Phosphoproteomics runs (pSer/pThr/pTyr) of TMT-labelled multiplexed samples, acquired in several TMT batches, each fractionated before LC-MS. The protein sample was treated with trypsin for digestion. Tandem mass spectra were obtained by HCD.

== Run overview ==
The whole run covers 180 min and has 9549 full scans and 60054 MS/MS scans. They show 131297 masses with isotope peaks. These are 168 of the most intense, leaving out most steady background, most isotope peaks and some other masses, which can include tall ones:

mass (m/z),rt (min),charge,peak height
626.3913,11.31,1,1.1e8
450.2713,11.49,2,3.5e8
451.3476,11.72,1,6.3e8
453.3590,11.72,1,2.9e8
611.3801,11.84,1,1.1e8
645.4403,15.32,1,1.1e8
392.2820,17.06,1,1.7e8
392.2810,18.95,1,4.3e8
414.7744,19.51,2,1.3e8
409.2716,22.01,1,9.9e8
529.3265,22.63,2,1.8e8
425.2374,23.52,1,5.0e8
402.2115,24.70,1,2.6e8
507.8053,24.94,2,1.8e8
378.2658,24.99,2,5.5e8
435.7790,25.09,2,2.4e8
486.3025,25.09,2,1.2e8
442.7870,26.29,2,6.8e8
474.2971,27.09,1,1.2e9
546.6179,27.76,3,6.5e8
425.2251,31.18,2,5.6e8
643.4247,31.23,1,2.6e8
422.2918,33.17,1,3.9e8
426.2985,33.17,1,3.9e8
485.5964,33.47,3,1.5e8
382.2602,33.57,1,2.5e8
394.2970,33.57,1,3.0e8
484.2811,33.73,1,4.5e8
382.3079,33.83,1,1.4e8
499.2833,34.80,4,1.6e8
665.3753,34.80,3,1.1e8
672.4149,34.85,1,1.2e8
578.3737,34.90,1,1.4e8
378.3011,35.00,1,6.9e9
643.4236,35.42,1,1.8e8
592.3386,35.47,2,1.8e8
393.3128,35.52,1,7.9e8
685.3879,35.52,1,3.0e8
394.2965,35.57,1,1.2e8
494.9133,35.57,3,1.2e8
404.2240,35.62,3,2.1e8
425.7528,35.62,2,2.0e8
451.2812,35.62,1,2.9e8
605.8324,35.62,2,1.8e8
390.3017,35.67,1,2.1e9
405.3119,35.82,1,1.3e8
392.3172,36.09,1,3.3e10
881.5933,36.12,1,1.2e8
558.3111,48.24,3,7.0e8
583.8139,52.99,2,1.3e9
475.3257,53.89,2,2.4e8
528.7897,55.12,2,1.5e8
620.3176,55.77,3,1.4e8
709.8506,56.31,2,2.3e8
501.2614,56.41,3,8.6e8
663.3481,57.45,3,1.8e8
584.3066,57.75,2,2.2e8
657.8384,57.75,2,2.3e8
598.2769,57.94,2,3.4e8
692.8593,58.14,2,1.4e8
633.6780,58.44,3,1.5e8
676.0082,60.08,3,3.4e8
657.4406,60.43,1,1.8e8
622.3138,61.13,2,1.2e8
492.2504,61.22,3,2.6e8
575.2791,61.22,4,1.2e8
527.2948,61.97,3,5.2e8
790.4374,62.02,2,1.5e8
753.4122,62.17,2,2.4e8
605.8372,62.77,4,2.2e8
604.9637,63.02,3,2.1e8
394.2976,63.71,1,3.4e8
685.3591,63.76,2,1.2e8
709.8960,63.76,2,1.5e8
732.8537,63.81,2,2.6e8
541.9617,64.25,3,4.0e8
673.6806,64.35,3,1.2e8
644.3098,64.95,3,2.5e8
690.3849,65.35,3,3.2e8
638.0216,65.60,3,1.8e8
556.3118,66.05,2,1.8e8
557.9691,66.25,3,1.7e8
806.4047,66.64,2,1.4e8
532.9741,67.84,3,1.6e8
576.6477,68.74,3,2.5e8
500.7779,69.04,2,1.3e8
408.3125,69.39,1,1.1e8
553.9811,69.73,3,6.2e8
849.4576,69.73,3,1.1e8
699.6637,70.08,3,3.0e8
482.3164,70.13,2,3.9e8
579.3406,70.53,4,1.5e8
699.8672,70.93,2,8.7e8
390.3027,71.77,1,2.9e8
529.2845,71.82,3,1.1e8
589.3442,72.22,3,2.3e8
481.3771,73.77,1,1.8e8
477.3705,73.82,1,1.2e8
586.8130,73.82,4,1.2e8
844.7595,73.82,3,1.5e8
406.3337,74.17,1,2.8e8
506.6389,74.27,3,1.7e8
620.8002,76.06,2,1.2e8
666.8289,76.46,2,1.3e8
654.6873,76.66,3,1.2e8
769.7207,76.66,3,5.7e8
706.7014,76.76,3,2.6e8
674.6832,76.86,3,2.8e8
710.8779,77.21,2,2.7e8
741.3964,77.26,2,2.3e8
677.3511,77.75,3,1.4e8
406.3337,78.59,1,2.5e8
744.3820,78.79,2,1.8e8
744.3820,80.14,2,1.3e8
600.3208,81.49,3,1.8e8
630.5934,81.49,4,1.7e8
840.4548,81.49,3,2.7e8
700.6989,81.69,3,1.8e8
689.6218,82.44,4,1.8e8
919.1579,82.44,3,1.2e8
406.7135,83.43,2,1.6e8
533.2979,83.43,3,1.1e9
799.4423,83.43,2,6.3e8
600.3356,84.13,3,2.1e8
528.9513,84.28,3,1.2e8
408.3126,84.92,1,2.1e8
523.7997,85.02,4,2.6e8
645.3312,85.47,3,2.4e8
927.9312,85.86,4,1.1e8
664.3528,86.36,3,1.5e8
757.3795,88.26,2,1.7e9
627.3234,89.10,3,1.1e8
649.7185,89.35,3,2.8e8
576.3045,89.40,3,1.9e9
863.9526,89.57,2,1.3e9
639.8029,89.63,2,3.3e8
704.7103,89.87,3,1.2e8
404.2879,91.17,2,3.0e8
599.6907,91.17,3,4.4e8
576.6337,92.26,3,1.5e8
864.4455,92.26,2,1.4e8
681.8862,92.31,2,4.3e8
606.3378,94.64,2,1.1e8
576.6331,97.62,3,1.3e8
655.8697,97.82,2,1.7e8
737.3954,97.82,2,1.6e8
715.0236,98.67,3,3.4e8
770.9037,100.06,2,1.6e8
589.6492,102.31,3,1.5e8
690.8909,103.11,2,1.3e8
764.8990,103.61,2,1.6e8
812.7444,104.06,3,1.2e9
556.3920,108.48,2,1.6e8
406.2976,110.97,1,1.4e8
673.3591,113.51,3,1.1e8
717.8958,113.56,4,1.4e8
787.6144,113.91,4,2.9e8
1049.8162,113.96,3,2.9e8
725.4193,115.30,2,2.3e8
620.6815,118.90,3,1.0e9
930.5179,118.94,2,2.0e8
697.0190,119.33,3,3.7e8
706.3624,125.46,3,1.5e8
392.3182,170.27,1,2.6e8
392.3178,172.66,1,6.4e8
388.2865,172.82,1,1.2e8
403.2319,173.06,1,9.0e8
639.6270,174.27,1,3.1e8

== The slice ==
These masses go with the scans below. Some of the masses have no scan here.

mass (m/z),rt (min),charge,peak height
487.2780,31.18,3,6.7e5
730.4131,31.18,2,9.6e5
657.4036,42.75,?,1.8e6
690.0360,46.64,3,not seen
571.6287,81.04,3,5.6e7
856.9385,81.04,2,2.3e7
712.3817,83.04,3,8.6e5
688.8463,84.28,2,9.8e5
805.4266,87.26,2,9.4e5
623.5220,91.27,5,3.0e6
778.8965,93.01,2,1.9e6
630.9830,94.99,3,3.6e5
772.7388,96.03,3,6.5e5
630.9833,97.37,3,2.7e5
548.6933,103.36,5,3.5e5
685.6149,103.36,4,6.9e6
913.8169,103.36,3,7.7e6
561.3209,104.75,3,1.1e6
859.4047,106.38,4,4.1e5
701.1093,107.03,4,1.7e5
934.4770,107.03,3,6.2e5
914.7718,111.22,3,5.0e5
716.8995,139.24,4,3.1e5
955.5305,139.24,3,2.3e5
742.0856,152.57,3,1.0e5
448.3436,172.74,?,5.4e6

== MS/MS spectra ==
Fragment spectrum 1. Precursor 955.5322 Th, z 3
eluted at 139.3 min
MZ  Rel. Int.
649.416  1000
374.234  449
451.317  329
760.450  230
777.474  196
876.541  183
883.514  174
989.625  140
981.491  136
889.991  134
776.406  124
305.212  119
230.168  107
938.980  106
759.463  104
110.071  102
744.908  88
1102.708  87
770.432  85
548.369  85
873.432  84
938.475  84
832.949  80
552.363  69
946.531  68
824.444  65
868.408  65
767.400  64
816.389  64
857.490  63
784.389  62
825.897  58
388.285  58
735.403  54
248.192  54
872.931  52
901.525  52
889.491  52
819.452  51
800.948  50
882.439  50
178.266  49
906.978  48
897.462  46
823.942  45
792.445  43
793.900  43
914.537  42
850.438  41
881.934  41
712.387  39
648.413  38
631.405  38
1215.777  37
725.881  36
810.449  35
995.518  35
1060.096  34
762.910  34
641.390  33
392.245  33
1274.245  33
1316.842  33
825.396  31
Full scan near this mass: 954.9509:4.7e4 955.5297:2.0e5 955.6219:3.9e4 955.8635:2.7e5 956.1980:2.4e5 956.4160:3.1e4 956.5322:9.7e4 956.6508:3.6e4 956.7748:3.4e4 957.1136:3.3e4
Peptide call: (+304.21)-S(+79.97)PGLELPVM(+15.99)SHTILLVQPTK(+304.21) - fairly high
Identified fragments:
  649.416 y3
  451.317 y1
  760.450 y4-NH3
  777.474 y4
  876.541 y5
  883.514 b6-H3PO4
  989.625 y6
  981.491 b6
  776.406 b12-H3PO4++
  305.212 cleaved tag
  938.980 b14++ isotope
  759.463 y4-H2O
  110.071 H immonium
  1102.708 y7
  770.432 b5-H3PO4
  873.432 b13-H2O++ isotope
  938.475 b14++
  832.949 b13-H3PO4++
  552.363 y2
  868.408 b5
  816.389 b12-H2O++
  825.897 b12++ isotope
  872.931 b13-H2O++
  889.491 b14-H3PO4++
  882.439 b13++ isotope
  881.934 b13++
  631.405 y3-H2O
  725.881 b11-H3PO4++
  641.390 b4-H3PO4
  1316.842 y9
  825.396 b12++

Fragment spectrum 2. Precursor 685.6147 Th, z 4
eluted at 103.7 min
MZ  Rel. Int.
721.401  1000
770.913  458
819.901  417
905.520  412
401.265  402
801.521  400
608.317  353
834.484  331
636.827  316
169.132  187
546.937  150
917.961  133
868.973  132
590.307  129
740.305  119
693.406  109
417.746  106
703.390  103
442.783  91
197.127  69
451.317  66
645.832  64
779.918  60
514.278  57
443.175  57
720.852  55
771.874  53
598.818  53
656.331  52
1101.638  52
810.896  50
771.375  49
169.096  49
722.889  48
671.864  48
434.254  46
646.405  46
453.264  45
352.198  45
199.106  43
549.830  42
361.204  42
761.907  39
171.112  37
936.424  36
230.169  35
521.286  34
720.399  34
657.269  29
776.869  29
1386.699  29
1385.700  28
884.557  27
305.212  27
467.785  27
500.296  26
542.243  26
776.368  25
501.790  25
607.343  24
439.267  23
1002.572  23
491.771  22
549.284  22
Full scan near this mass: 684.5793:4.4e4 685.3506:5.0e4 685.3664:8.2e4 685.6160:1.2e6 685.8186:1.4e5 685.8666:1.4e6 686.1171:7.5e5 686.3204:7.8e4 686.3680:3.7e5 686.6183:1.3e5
Peptide call: (+304.21)-ESSIIAPVPTEDVDT(+79.97)PPRK(+304.21) - high
Identified fragments:
  721.401 b4
  770.913 y11-H3PO4++
  819.901 y11++
  905.520 b6
  401.265 y4++
  801.521 y4
  608.317 b3
  834.484 b5
  169.132 internal PV-CO
  546.937 y11+++
  917.961 y13++
  868.973 y13-H3PO4++
  590.307 b3-H2O
  693.406 a4
  703.390 b4-H2O
  442.783 y5-H3PO4++
  197.127 internal PV
  451.317 y1
  443.175 internal PTED
  720.852 y9++
  771.874 y10++ isotope
  598.818 y7++
  656.331 y8++
  1101.638 b8
  810.896 y11-H2O++
  771.375 y10++
  169.096 internal AP
  671.864 y9-H3PO4++
  434.254 b1
  199.106 internal PT
  549.830 y7-H3PO4++
  171.112 internal PT-CO
  521.286 b2
  657.269 internal PTEDVD
  884.557 y5-H3PO4
  305.212 cleaved tag
  500.296 y6-H3PO4++
  542.243 internal PTEDV
  607.343 y8-H3PO4++
  1002.572 b7
  491.771 y5++
  549.284 y6++

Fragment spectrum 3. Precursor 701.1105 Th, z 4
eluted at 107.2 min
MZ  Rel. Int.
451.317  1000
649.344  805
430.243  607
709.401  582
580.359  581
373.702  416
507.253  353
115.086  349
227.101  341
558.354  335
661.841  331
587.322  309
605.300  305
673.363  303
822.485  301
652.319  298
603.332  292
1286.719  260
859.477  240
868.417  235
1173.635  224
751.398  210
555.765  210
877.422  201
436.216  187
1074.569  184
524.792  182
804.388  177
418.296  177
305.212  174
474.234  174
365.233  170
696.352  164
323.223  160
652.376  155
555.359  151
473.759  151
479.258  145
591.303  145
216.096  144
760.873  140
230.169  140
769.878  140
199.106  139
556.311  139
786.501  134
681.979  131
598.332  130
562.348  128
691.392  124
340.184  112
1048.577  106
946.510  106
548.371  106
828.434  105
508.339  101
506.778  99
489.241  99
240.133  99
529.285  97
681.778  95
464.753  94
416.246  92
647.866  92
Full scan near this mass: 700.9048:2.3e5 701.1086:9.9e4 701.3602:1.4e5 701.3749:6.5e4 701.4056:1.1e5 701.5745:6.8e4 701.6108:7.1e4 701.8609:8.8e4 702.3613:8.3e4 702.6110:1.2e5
Peptide call: (+304.21)-AVT(+79.97)PGHYVLSESQPELEEK(+304.21) - fairly high
Identified fragments:
  451.317 y1
  709.401 y3
  580.359 y2
  558.354 b3-H3PO4
  661.841 b9++
  605.300 b8++
  822.485 y4
  868.417 b13-H2O++
  555.765 b7++
  877.422 b13++
  524.792 y6++
  804.388 b12-H2O++
  305.212 cleaved tag
  474.234 b6++
  696.352 b10-H2O++
  760.873 b11-H2O++
  769.878 b11++
  556.311 b8-H3PO4++
  562.348 y2-H2O
  691.392 y3-H2O
  340.184 internal PEL
  1048.577 y6
  828.434 b13-H3PO4++
  506.778 b7-H3PO4++

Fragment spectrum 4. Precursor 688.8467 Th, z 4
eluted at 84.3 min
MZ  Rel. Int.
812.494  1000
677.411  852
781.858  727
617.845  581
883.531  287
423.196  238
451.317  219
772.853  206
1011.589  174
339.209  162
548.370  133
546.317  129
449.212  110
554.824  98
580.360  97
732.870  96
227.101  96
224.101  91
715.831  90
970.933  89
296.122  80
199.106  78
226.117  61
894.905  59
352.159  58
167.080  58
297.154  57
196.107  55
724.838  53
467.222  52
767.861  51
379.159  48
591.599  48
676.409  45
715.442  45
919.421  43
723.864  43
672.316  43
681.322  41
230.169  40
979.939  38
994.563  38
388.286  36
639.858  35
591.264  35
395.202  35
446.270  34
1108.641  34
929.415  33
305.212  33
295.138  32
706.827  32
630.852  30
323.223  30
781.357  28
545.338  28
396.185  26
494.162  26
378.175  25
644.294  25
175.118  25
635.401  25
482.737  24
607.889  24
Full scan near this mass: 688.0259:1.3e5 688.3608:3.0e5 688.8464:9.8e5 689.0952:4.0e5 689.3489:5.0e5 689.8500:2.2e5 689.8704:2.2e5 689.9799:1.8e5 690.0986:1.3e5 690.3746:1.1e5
Peptide call: (+304.21)-ATS(+79.97)PPHLDGTSNPESTVPEK(+304.21) - medium; (+304.21)-AT(+79.97)SPPHLDGTSNPESTVPEK(+304.21) - very low
The doubt is over which residue is modified.
Identified fragments, assuming the first:
  677.411 y3
  781.858 b12++
  423.196 internal HLDG
  451.317 y1
  772.853 b12-H2O++
  339.209 y3++
  546.317 b3-H3PO4
  580.360 y2
  732.870 b12-H3PO4++
  715.831 b11-H2O++
  894.905 b14++
  724.838 b11++
  672.316 b10-H2O++
  681.322 b10++
  979.939 b16-H2O++
  929.415 b15-H2O++
  305.212 cleaved tag
  644.294 b3

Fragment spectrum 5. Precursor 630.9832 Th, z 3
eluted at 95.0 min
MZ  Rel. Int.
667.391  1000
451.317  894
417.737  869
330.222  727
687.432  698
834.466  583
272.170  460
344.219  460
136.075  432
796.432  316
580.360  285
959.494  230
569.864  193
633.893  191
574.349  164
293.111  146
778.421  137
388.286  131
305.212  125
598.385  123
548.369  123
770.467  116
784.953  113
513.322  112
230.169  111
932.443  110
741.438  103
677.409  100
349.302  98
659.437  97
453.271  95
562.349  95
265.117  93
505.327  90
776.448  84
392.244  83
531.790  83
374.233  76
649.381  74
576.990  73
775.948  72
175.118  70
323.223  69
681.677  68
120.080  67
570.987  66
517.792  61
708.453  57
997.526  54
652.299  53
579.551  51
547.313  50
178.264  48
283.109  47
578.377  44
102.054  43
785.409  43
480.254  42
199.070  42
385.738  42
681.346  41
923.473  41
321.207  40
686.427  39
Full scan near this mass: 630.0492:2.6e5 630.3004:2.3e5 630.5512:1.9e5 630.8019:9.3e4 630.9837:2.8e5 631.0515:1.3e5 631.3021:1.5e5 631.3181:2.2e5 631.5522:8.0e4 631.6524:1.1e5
Peptide call: (+304.21)-SLS(+79.97)LM(+15.99)YESEK(+304.21) - high
Identified fragments:
  667.391 y3
  451.317 y1
  687.432 b4-H3PO4
  834.466 b5-H3PO4
  136.075 Y immonium
  796.432 y4
  580.360 y2
  959.494 y5
  574.349 b3-H3PO4
  293.111 internal YE
  778.421 y4-H2O
  305.212 cleaved tag
  932.443 b5
  562.349 y2-H2O
  265.117 internal YE-CO
  505.327 b2
  392.244 b1
  649.381 y3-H2O
  997.526 b6-H3PO4
  102.054 E immonium
  785.409 b4
  480.254 y5++

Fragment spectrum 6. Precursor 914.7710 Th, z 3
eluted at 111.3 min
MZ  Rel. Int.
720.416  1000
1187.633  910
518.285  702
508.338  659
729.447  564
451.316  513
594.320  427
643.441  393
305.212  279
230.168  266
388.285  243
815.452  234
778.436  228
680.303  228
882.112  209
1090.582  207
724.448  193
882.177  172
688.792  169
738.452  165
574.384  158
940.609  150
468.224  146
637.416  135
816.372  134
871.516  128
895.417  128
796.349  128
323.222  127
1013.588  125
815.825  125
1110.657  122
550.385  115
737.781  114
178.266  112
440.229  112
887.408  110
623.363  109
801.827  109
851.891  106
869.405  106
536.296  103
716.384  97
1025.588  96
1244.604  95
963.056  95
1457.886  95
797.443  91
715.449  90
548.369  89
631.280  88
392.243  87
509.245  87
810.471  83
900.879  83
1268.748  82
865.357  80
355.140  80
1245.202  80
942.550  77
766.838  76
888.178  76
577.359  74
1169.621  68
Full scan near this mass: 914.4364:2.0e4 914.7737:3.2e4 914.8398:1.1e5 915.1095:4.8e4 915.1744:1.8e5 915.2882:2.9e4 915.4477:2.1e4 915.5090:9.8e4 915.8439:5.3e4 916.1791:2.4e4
Peptide call: (+304.21)-EEDRNS(+79.97)EDDGVVAAFSSVK(+304.21) - medium
Identified fragments:
  451.316 y1
  305.212 cleaved tag
  882.112 p-H3PO4+++
  724.448 y4
  688.792 b9-H3PO4++
  637.416 y3
  816.372 b12-H3PO4++
  871.516 y5
  1013.588 y7
  815.825 b11++
  550.385 y2
  737.781 b9++
  887.408 b14-H3PO4++
  851.891 b13-H3PO4++
  631.280 b8-H3PO4++
  509.245 b6-H3PO4++
  900.879 b13++
  1268.748 y10
  865.357 b12++
  942.550 y6
  766.838 b11-H3PO4++

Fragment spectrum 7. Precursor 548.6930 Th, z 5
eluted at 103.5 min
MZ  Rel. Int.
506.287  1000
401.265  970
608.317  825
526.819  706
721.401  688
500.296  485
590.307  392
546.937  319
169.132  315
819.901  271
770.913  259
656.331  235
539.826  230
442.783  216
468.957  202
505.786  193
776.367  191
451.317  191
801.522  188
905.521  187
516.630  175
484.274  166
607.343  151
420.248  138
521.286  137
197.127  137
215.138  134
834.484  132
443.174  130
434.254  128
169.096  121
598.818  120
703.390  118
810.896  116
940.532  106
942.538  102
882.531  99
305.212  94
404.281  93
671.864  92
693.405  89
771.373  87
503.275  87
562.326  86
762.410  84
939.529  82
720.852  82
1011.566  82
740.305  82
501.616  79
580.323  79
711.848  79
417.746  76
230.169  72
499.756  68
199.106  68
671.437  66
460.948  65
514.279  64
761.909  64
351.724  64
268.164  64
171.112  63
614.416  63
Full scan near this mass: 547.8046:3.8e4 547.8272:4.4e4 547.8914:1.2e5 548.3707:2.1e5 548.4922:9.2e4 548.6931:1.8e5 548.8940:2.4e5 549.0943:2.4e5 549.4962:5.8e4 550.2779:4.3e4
Same neutral mass as scan 2, at another charge and at about the same time. Shared peaks include scan 2's y4, y4++, y7++, y8++, y9++, y10++, y11++ and y11+++.
Peptide call: (+304.21)-ESSIIAPVPTEDVDT(+79.97)PPRK(+304.21) - high
Identified fragments:
  401.265 y4++
  608.317 b3
  721.401 b4
  500.296 y6-H3PO4++
  590.307 b3-H2O
  546.937 y11+++
  169.132 internal PV-CO
  819.901 y11++
  770.913 y11-H3PO4++
  656.331 y8++
  442.783 y5-H3PO4++
  451.317 y1
  801.522 y4
  905.521 b6
  607.343 y8-H3PO4++
  521.286 b2
  197.127 internal PV
  834.484 b5
  443.174 internal PTED
  434.254 b1
  169.096 internal AP
  598.818 y7++
  703.390 b4-H2O
  810.896 y11-H2O++
  305.212 cleaved tag
  671.864 y9-H3PO4++
  693.405 a4
  771.373 y10++
  503.275 b2-H2O
  720.852 y9++
  580.323 a3
  711.848 y9-H2O++
  199.106 internal PT
  268.164 internal APV
  171.112 internal PT-CO

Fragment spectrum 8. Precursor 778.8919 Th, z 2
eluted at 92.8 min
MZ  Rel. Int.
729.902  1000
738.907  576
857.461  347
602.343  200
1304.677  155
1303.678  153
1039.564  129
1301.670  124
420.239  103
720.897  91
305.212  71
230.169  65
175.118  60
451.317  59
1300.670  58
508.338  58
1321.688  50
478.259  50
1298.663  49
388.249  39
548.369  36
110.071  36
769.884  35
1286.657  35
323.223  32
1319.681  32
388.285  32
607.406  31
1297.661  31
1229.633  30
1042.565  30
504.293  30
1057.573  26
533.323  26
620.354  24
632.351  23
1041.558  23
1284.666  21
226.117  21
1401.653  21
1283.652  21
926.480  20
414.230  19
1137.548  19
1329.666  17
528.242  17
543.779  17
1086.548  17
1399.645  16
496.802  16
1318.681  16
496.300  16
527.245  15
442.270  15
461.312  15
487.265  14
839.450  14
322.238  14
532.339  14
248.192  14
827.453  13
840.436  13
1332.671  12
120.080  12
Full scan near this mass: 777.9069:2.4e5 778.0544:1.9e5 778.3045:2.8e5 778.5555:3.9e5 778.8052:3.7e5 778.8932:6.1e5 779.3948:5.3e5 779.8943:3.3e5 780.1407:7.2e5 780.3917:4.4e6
Peptide call: (+304.21)-DLS(+79.97)PQQMVVR - high
Identified fragments:
  729.902 p-H3PO4++
  857.461 y7
  602.343 b3-H3PO4
  1039.564 y9-H3PO4
  420.239 b1
  305.212 cleaved tag
  175.118 y1
  769.884 p-H2O++
  504.293 y4
  533.323 b2
  632.351 y5
  226.117 internal PQ
  926.480 y8-H3PO4
  1137.548 y9
  1086.548 b7-H3PO4
  487.265 y4-NH3
  827.453 b5-H3PO4
  840.436 y7-NH3

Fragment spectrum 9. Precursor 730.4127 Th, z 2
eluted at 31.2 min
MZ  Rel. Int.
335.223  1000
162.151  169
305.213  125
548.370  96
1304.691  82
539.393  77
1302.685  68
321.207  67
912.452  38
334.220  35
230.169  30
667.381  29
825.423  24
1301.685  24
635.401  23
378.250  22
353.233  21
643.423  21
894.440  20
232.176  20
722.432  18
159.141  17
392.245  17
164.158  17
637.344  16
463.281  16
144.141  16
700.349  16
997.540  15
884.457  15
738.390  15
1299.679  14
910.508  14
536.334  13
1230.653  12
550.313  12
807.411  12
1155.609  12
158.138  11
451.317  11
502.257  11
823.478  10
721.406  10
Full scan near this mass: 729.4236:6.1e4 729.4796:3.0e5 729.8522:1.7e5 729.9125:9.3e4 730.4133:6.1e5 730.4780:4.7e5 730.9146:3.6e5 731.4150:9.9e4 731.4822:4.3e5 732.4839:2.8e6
Peptide call: (+304.21)-SASSTSSPK(+304.21) - high
Identified fragments:
  305.213 cleaved tag
  548.370 y2
  912.452 b7
  825.423 b6
  635.401 y3
  894.440 b7-H2O
  722.432 y4
  392.245 b1
  637.344 b4
  463.281 b2
  997.540 y7
  884.457 a7
  738.390 b5
  910.508 y6
  550.313 b3
  807.411 b6-H2O
  451.317 y1
  823.478 y5
  721.406 p-H2O++

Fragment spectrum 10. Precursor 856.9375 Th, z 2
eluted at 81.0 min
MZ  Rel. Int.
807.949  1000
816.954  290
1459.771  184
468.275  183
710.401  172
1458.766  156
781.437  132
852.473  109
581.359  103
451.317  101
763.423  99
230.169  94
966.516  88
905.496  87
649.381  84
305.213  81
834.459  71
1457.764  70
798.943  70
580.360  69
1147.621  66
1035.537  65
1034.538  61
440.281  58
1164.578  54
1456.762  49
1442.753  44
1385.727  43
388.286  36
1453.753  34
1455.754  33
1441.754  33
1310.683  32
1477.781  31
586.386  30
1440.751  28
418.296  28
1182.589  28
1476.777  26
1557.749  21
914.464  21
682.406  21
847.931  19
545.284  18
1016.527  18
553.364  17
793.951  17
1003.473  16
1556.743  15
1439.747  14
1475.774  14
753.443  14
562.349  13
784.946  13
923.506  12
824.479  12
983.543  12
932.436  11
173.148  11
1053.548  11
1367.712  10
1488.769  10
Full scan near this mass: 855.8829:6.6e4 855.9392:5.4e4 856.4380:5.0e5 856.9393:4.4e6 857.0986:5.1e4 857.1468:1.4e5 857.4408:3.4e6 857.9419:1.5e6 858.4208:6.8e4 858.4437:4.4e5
Peptide call: (+304.21)-YLEAANS(+79.97)EK(+304.21) - high
Identified fragments:
  807.949 p-H3PO4++
  468.275 b1
  710.401 b3
  781.437 b4
  852.473 b5
  581.359 b2
  451.317 y1
  763.423 b4-H2O
  966.516 b6
  905.496 y6-H3PO4
  649.381 y3-H3PO4
  305.213 cleaved tag
  834.459 b5-H2O
  580.360 y2
  1147.621 y8-H3PO4
  1035.537 b7-H3PO4
  1034.538 y7-H3PO4
  440.281 a1
  1164.578 b8-H3PO4
  682.406 a3
  847.931 p-H2O++
  553.364 a2
  1003.473 y6
  753.443 a4
  562.349 y2-H2O
  824.479 a5
  932.436 y5

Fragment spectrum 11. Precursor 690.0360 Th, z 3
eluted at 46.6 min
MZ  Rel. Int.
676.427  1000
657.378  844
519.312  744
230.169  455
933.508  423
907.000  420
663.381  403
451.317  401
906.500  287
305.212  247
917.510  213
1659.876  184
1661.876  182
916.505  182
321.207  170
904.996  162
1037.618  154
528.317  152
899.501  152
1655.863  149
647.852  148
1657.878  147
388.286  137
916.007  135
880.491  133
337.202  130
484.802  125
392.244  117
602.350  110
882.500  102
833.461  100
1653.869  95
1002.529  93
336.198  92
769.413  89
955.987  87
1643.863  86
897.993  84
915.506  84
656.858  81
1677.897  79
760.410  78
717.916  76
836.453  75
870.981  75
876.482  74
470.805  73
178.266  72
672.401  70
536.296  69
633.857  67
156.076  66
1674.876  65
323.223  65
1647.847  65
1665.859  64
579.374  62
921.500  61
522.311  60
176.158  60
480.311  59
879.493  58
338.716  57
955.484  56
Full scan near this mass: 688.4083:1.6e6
Peptide call: (+304.21)-SGSK(+304.21)S(+79.97)PC(+57.02)PQK(+304.21) - high
Identified fragments:
  676.427 y3
  657.378 p-H3PO4+++
  519.312 b5-H3PO4++
  933.508 y5
  451.317 y1
  305.212 cleaved tag
  1037.618 b5-H3PO4
  647.852 b7-H3PO4++
  484.802 b4++
  392.244 b1
  1002.529 y6-H3PO4
  760.410 b9-H3PO4++
  717.916 y7-H3PO4++
  836.453 y4
  536.296 b3
  579.374 y2
  338.716 y3++

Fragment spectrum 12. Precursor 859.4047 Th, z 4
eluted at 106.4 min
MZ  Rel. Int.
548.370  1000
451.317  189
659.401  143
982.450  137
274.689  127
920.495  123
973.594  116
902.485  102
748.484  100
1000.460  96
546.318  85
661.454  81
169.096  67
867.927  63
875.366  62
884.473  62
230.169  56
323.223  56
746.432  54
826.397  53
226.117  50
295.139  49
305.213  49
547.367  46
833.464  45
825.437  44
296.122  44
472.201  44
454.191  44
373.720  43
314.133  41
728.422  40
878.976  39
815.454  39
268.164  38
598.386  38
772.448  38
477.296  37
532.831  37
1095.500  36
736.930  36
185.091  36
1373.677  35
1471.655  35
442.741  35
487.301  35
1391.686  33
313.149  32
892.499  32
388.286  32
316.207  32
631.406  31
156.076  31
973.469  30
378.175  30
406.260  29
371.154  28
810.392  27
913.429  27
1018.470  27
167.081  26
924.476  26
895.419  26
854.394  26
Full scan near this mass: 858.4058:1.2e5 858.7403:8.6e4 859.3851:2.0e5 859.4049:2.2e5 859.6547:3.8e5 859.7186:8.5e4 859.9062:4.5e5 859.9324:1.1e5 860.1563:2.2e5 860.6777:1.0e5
Peptide call: (+304.21)-TAS(+79.97)ISSSPSEGTPAVGSYGC(+57.02)T(+79.97)PQSLPK(+304.21) - low; (+304.21)-TAS(+79.97)ISSSPSEGTPAVGS(+79.97)YGC(+57.02)TPQSLPK(+304.21) - very low; (+304.21)-TAS(+79.97)ISSSPSEGTPAVGSY(+79.97)GC(+57.02)TPQSLPK(+304.21) - very low
The doubt is over which residue is modified.
Identified fragments, assuming the first:
  548.370 y2
  451.317 y1
  659.401 b4-H3PO4
  274.689 y2++
  920.495 b7-H3PO4
  973.594 y6
  748.484 y4
  1000.460 b7-H2O
  546.318 b3-H3PO4
  661.454 y3
  169.096 internal PA
  746.432 b5-H3PO4
  826.397 b5-H2O
  226.117 internal PQ
  295.139 internal PQS-H2O
  305.213 cleaved tag
  833.464 b6-H3PO4
  296.122 internal PSE-H2O
  472.201 internal PSEGT
  314.133 internal PSE
  268.164 internal PAV
  477.296 b2
  185.091 internal SP
  1471.655 b12-H2O
  487.301 y6++
  1391.686 b12-H3PO4
  313.149 internal PQS
  973.469 y15++
  406.260 b1
  371.154 internal PSEG
  913.429 b6-H2O
  1018.470 b7
  167.081 internal SP-H2O
  924.476 y15-H3PO4++

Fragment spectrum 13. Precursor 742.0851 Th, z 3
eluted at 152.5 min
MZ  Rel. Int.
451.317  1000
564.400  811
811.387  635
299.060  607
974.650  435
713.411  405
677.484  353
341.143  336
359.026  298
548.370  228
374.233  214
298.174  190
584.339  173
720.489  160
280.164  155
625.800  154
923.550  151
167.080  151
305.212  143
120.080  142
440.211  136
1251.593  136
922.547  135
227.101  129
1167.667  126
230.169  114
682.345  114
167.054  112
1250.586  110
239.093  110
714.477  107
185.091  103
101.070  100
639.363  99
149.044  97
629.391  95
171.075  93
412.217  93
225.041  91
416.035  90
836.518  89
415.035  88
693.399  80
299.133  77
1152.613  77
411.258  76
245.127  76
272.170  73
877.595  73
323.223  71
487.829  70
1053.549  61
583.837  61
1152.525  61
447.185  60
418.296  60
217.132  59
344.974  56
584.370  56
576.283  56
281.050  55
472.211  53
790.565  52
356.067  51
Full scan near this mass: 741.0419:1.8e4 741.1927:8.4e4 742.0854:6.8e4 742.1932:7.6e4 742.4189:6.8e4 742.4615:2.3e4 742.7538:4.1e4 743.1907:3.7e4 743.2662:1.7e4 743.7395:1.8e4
Peptide call: (+304.21)-S(+79.97)PLEPENVPSLLLK(+304.21) - high
Identified fragments:
  451.317 y1
  564.400 y2
  811.387 b4
  974.650 y6
  713.411 b4-H3PO4
  677.484 y3
  341.143 internal PEN
  298.174 internal PSL
  280.164 internal PSL-H2O
  167.080 internal PS-H2O
  305.212 cleaved tag
  440.211 internal PENV
  1251.593 b8 isotope
  227.101 internal EP
  682.345 b3
  1250.586 b8
  185.091 internal PS
  1152.613 b8-H3PO4
  411.258 internal PSLL
  877.595 y5
  487.829 y6++
  1053.549 b7-H3PO4
  584.370 b3-H3PO4
  472.211 b1
  790.565 y4

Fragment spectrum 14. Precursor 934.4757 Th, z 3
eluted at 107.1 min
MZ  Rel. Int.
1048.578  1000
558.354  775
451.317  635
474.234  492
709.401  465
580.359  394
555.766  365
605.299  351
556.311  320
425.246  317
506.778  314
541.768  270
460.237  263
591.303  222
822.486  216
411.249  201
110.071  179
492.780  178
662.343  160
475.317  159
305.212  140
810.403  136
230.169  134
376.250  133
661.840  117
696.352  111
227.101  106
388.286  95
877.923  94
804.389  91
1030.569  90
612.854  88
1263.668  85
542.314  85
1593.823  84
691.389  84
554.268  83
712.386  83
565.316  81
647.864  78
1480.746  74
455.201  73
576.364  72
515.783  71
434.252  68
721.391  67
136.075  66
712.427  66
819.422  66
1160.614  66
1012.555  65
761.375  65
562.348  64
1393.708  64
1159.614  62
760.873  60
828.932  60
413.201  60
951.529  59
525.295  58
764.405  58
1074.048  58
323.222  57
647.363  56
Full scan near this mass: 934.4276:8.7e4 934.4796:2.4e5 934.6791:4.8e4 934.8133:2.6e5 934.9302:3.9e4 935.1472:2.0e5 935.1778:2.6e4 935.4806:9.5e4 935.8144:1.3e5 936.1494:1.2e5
Same neutral mass as scan 3, in a different charge state and at about the same time. Shared peaks include that scan's b7++, b8++, b9++, y1, y2, y3, y4 and y6.
Peptide call: (+304.21)-AVT(+79.97)PGHYVLSESQPELEEK(+304.21) - fairly high
Identified fragments:
  1048.578 y6
  558.354 b3-H3PO4
  451.317 y1
  474.234 b6++
  709.401 y3
  580.359 y2
  555.766 b7++
  605.299 b8++
  556.311 b8-H3PO4++
  425.246 b6-H3PO4++
  506.778 b7-H3PO4++
  822.486 y4
  110.071 H immonium
  662.343 b9++ isotope
  475.317 b2
  305.212 cleaved tag
  810.403 b5
  376.250 b1
  661.840 b9++
  696.352 b10-H2O++
  227.101 internal PE
  804.389 b12-H2O++
  1030.569 y6-H2O
  612.854 b9-H3PO4++
  1263.668 y8
  691.389 y3-H2O
  554.268 internal PGHYV
  455.201 internal PGHY
  515.783 y6-H2O++
  136.075 Y immonium
  712.427 b5-H3PO4
  1160.614 y7-NH3 isotope
  1012.555 b7-H3PO4
  761.375 b11-H2O++ isotope
  562.348 y2-H2O
  1159.614 y7-NH3
  760.873 b11-H2O++
  951.529 y5
  764.405 b12-H3PO4++

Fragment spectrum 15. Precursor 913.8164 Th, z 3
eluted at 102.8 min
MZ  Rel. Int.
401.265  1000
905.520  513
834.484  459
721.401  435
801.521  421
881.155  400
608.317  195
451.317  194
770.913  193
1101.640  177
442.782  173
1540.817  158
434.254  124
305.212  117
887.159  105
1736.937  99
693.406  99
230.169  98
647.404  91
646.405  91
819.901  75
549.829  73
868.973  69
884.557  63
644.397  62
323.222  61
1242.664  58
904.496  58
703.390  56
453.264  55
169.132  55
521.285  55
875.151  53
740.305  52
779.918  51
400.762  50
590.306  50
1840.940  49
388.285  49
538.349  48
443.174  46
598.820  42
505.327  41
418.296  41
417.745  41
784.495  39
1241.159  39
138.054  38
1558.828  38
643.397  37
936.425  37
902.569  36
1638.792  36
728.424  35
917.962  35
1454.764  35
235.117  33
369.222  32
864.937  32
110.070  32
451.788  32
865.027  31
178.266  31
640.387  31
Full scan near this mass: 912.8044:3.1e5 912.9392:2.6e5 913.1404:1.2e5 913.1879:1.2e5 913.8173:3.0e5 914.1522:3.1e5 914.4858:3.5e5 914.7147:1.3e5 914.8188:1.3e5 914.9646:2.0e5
Same neutral mass and time as scan 7, whose b3, b4, b5, b6, y4, y4++, y7++ and y11++ are here too. So it is probably the same peptide, although on its own this scan gives no match.
Peptide call: none found

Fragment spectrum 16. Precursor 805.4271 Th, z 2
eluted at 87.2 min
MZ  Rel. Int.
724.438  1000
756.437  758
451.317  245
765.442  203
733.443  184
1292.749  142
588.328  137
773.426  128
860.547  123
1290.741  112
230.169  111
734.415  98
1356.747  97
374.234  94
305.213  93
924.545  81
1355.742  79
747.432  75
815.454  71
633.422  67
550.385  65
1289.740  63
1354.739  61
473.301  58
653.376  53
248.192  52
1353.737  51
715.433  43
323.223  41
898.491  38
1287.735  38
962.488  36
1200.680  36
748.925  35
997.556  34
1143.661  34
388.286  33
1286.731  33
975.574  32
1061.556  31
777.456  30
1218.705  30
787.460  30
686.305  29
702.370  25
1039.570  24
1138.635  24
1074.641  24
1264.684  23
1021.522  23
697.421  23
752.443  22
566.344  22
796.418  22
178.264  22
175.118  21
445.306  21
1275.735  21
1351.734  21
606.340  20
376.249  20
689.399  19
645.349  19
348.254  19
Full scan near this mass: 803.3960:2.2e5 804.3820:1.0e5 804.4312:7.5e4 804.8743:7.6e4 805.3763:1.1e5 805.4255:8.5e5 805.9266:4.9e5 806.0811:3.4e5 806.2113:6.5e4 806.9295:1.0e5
Peptide call: (+304.21)-S(+79.97)VDGGLM(+15.99)VK(+304.21) - high
Identified fragments:
  756.437 p-H3PO4++
  451.317 y1
  588.328 b3-H3PO4
  773.426 p-CH4SO++
  860.547 y6-CH4SO
  305.213 cleaved tag
  924.545 y6
  815.454 b6-H3PO4
  633.422 y3-CH4SO
  550.385 y2
  473.301 b2-H3PO4
  962.488 b7-H3PO4
  975.574 y7-CH4SO
  1061.556 b8-H3PO4
  686.305 b3
  702.370 b5-H3PO4
  1039.570 y7
  1138.635 y8
  1074.641 y8-CH4SO
  697.421 y3
  796.418 p-H2O++
  645.349 b4-H3PO4

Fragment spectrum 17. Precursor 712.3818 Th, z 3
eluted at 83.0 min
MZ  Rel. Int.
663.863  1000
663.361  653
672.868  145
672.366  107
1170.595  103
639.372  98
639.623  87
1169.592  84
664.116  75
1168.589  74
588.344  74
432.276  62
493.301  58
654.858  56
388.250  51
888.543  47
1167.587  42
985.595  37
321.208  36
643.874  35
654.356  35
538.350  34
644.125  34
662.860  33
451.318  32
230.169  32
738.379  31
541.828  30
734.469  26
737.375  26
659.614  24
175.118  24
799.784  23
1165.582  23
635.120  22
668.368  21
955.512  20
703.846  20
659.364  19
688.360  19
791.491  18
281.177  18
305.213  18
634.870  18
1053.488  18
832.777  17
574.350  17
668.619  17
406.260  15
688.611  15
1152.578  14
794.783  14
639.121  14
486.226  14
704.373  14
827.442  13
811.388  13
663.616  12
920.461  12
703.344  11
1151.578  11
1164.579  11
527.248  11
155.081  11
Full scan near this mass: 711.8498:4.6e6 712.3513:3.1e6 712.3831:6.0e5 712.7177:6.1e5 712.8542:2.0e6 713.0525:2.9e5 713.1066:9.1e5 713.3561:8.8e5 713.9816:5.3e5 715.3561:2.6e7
Peptide call: (+304.21)-T(+79.97)PEVGQGPPPGPVSK(+304.21) - medium
Identified fragments:
  493.301 y7++
  888.543 y6
  985.595 y7
  538.350 y2
  451.318 y1
  541.828 y8++
  734.469 y4
  955.512 b7-H3PO4
  791.491 y5
  305.213 cleaved tag
  1053.488 b7
  486.226 b1
  811.388 b4

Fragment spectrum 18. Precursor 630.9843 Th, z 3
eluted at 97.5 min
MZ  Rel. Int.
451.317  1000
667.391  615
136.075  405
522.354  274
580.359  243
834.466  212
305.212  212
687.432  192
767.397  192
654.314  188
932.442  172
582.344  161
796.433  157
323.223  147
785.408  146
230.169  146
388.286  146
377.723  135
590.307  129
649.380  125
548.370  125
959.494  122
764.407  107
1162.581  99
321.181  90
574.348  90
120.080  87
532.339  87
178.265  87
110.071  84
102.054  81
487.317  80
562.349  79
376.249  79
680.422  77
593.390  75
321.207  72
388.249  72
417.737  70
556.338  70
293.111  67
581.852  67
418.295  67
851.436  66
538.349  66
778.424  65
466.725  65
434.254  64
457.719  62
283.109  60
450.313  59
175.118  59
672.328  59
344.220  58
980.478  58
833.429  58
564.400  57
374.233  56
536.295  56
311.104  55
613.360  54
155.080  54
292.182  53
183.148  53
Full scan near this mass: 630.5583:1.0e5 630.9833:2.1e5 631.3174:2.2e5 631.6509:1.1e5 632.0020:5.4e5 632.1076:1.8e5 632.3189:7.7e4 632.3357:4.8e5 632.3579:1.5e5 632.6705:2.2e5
Same precursor as scan 5, but 2 min later. A modification may sit on another residue here, which would move the fragments between the two sites. Shared peaks include that scan's b4, b5, y1, y2, y3, y4 and y5.
Peptide call: (+304.21)-S(+79.97)LSLM(+15.99)YESEK(+304.21) - high
Identified fragments:
  451.317 y1
  667.391 y3
  136.075 Y immonium
  580.359 y2
  834.466 b5-H3PO4
  305.212 cleaved tag
  687.432 b4-H3PO4
  767.397 b4-H2O
  654.314 b3-H2O
  932.442 b5
  796.433 y4
  785.408 b4
  649.380 y3-H2O
  959.494 y5
  574.348 b3-H3PO4
  102.054 E immonium
  487.317 b2-H3PO4
  562.349 y2-H2O
  293.111 internal YE
  778.424 y4-H2O
  283.109 internal M(+15.99)Y-CO
  672.328 b3
  311.104 internal M(+15.99)Y

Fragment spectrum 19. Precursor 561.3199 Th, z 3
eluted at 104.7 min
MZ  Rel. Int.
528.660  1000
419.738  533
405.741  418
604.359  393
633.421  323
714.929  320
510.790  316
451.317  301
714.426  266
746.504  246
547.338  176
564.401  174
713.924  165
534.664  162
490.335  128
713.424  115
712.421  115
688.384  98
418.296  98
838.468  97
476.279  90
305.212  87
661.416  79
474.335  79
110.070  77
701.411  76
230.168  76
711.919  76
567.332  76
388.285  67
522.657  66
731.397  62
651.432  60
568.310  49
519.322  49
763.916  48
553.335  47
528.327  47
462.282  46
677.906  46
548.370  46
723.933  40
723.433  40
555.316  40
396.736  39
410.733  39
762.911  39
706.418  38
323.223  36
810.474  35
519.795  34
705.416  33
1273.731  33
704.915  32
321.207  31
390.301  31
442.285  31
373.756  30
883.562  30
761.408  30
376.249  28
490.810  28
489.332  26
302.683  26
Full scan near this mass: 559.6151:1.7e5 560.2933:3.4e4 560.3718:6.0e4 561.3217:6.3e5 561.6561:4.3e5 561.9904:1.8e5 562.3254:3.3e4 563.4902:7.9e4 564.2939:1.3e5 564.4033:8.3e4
Peptide call: (+304.21)-LEGPHLS(+79.97)LK(+304.21) - high
Identified fragments:
  528.660 p-H3PO4+++
  419.738 b5++
  604.359 b3
  633.421 y3-H3PO4
  510.790 b7-H3PO4++
  451.317 y1
  746.504 y4-H3PO4
  547.338 b2
  564.401 y2
  418.296 b1
  838.468 b5
  476.279 b6++
  305.212 cleaved tag
  110.070 H immonium
  701.411 b4
  567.332 b8-H3PO4++
  731.397 y3
  568.310 y7++
  519.322 y7-H3PO4++
  555.316 p-H2O+++
  410.733 b5-H2O++
  810.474 a5
  390.301 a1
  442.285 y5-H3PO4++
  373.756 y4-H3PO4++
  883.562 y5-H3PO4
  490.810 y6-H3PO4++

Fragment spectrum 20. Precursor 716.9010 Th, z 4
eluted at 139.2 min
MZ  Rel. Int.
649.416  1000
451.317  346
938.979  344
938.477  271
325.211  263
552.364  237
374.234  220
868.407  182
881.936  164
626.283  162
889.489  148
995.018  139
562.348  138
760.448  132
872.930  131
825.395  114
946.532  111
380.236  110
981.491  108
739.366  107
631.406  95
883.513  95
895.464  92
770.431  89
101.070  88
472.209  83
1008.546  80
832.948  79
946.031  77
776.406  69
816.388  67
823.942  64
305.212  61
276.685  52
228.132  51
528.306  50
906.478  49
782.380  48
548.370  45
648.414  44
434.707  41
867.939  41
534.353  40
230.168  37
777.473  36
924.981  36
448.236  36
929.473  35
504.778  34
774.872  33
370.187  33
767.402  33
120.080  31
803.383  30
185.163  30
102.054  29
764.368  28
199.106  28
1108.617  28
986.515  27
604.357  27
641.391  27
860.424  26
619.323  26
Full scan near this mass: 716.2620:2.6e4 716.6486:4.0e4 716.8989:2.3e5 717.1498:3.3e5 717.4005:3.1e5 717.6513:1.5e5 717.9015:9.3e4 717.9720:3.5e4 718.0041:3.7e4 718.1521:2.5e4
Same neutral mass as scan 1, in a different charge state and at about the same time. Recurring here: that scan's b6, b12++, b13++, b14++, y1, y2, y3 and y4.
Peptide call: (+304.21)-S(+79.97)PGLELPVM(+15.99)SHTILLVQPTK(+304.21) - high
Identified fragments:
  649.416 y3
  451.317 y1
  938.979 b14++ isotope
  938.477 b14++
  325.211 y3++
  552.364 y2
  868.407 b5
  881.936 b13++
  626.283 b3
  889.489 b14-H3PO4++
  995.018 b15++
  760.448 y4-NH3
  872.930 b13-H2O++
  825.395 b12++
  946.532 b15-H3PO4++ isotope
  380.236 y4-H2O++
  981.491 b6
  739.366 b4
  631.406 y3-H2O
  883.513 b6-H3PO4
  770.431 b5-H3PO4
  101.070 Q immonium
  472.209 b1
  832.948 b13-H3PO4++
  946.031 b15-H3PO4++
  776.406 b12-H3PO4++
  816.388 b12-H2O++
  305.212 cleaved tag
  276.685 y2++
  228.132 internal VQ
  528.306 b3-H3PO4
  534.353 y2-H2O
  777.473 y4
  929.473 b14-H2O++
  774.872 b11++
  102.054 E immonium
  199.106 internal PT
  641.391 b4-H3PO4

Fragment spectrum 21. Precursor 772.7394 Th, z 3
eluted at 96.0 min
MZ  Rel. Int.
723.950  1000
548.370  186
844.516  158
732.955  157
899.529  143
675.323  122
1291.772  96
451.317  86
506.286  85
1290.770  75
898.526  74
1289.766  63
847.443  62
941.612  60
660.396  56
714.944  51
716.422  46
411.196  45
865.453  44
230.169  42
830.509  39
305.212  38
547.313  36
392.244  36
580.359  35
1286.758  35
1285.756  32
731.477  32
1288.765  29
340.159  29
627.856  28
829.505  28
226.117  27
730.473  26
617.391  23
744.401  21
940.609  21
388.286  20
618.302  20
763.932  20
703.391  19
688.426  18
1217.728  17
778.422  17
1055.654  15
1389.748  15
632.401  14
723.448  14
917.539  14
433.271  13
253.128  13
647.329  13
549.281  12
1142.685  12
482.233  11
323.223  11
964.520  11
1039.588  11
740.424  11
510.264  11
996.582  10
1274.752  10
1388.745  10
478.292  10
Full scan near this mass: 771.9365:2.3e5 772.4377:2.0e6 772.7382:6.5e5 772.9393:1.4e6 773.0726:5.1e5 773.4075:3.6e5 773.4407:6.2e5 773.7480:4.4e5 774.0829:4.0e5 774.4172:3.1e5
Peptide call: (+304.21)-QNLLAPQNAVSS(+79.97)EEK(+304.21) - low; (+304.21)-QNLLAPQNAVS(+79.97)SEEK(+304.21) - very low
The doubt is over which residue is modified.
Identified fragments, assuming the first:
  844.516 b5
  451.317 y1
  660.396 b3
  865.453 y5-H3PO4
  305.212 cleaved tag
  547.313 b2
  580.359 y2
  778.422 y4-H3PO4
  632.401 a3
  433.271 b1
  964.520 y6-H3PO4

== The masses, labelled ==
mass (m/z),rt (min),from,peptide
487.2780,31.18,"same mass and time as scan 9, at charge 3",(+304.21)-SASSTSSPK(+304.21)
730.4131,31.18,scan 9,(+304.21)-SASSTSSPK(+304.21)
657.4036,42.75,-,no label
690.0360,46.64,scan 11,(+304.21)-SGSK(+304.21)S(+79.97)PC(+57.02)PQK(+304.21)
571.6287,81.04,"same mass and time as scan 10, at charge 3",(+304.21)-YLEAANS(+79.97)EK(+304.21)
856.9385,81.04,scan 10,(+304.21)-YLEAANS(+79.97)EK(+304.21)
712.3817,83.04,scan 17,(+304.21)-T(+79.97)PEVGQGPPPGPVSK(+304.21) (uncertain)
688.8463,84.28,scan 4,(+304.21)-ATS(+79.97)PPHLDGTSNPESTVPEK(+304.21) (site uncertain)
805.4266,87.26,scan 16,(+304.21)-S(+79.97)VDGGLM(+15.99)VK(+304.21)
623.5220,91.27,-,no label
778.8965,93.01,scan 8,(+304.21)-DLS(+79.97)PQQMVVR
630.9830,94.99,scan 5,(+304.21)-SLS(+79.97)LM(+15.99)YESEK(+304.21)
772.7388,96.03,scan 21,(+304.21)-QNLLAPQNAVSS(+79.97)EEK(+304.21) (site uncertain)
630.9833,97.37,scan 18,(+304.21)-S(+79.97)LSLM(+15.99)YESEK(+304.21)
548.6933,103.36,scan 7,(+304.21)-ESSIIAPVPTEDVDT(+79.97)PPRK(+304.21)
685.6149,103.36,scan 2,(+304.21)-ESSIIAPVPTEDVDT(+79.97)PPRK(+304.21)
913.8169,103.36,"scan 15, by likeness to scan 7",(+304.21)-ESSIIAPVPTEDVDT(+79.97)PPRK(+304.21)
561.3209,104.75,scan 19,(+304.21)-LEGPHLS(+79.97)LK(+304.21)
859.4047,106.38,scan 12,(+304.21)-TAS(+79.97)ISSSPSEGTPAVGSYGC(+57.02)T(+79.97)PQSLPK(+304.21) (site uncertain)
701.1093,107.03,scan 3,(+304.21)-AVT(+79.97)PGHYVLSESQPELEEK(+304.21)
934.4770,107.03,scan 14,(+304.21)-AVT(+79.97)PGHYVLSESQPELEEK(+304.21)
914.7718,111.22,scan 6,(+304.21)-EEDRNS(+79.97)EDDGVVAAFSSVK(+304.21) (uncertain)
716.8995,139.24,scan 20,(+304.21)-S(+79.97)PGLELPVM(+15.99)SHTILLVQPTK(+304.21)
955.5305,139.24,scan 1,(+304.21)-S(+79.97)PGLELPVM(+15.99)SHTILLVQPTK(+304.21)
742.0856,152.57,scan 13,(+304.21)-S(+79.97)PLEPENVPSLLLK(+304.21)
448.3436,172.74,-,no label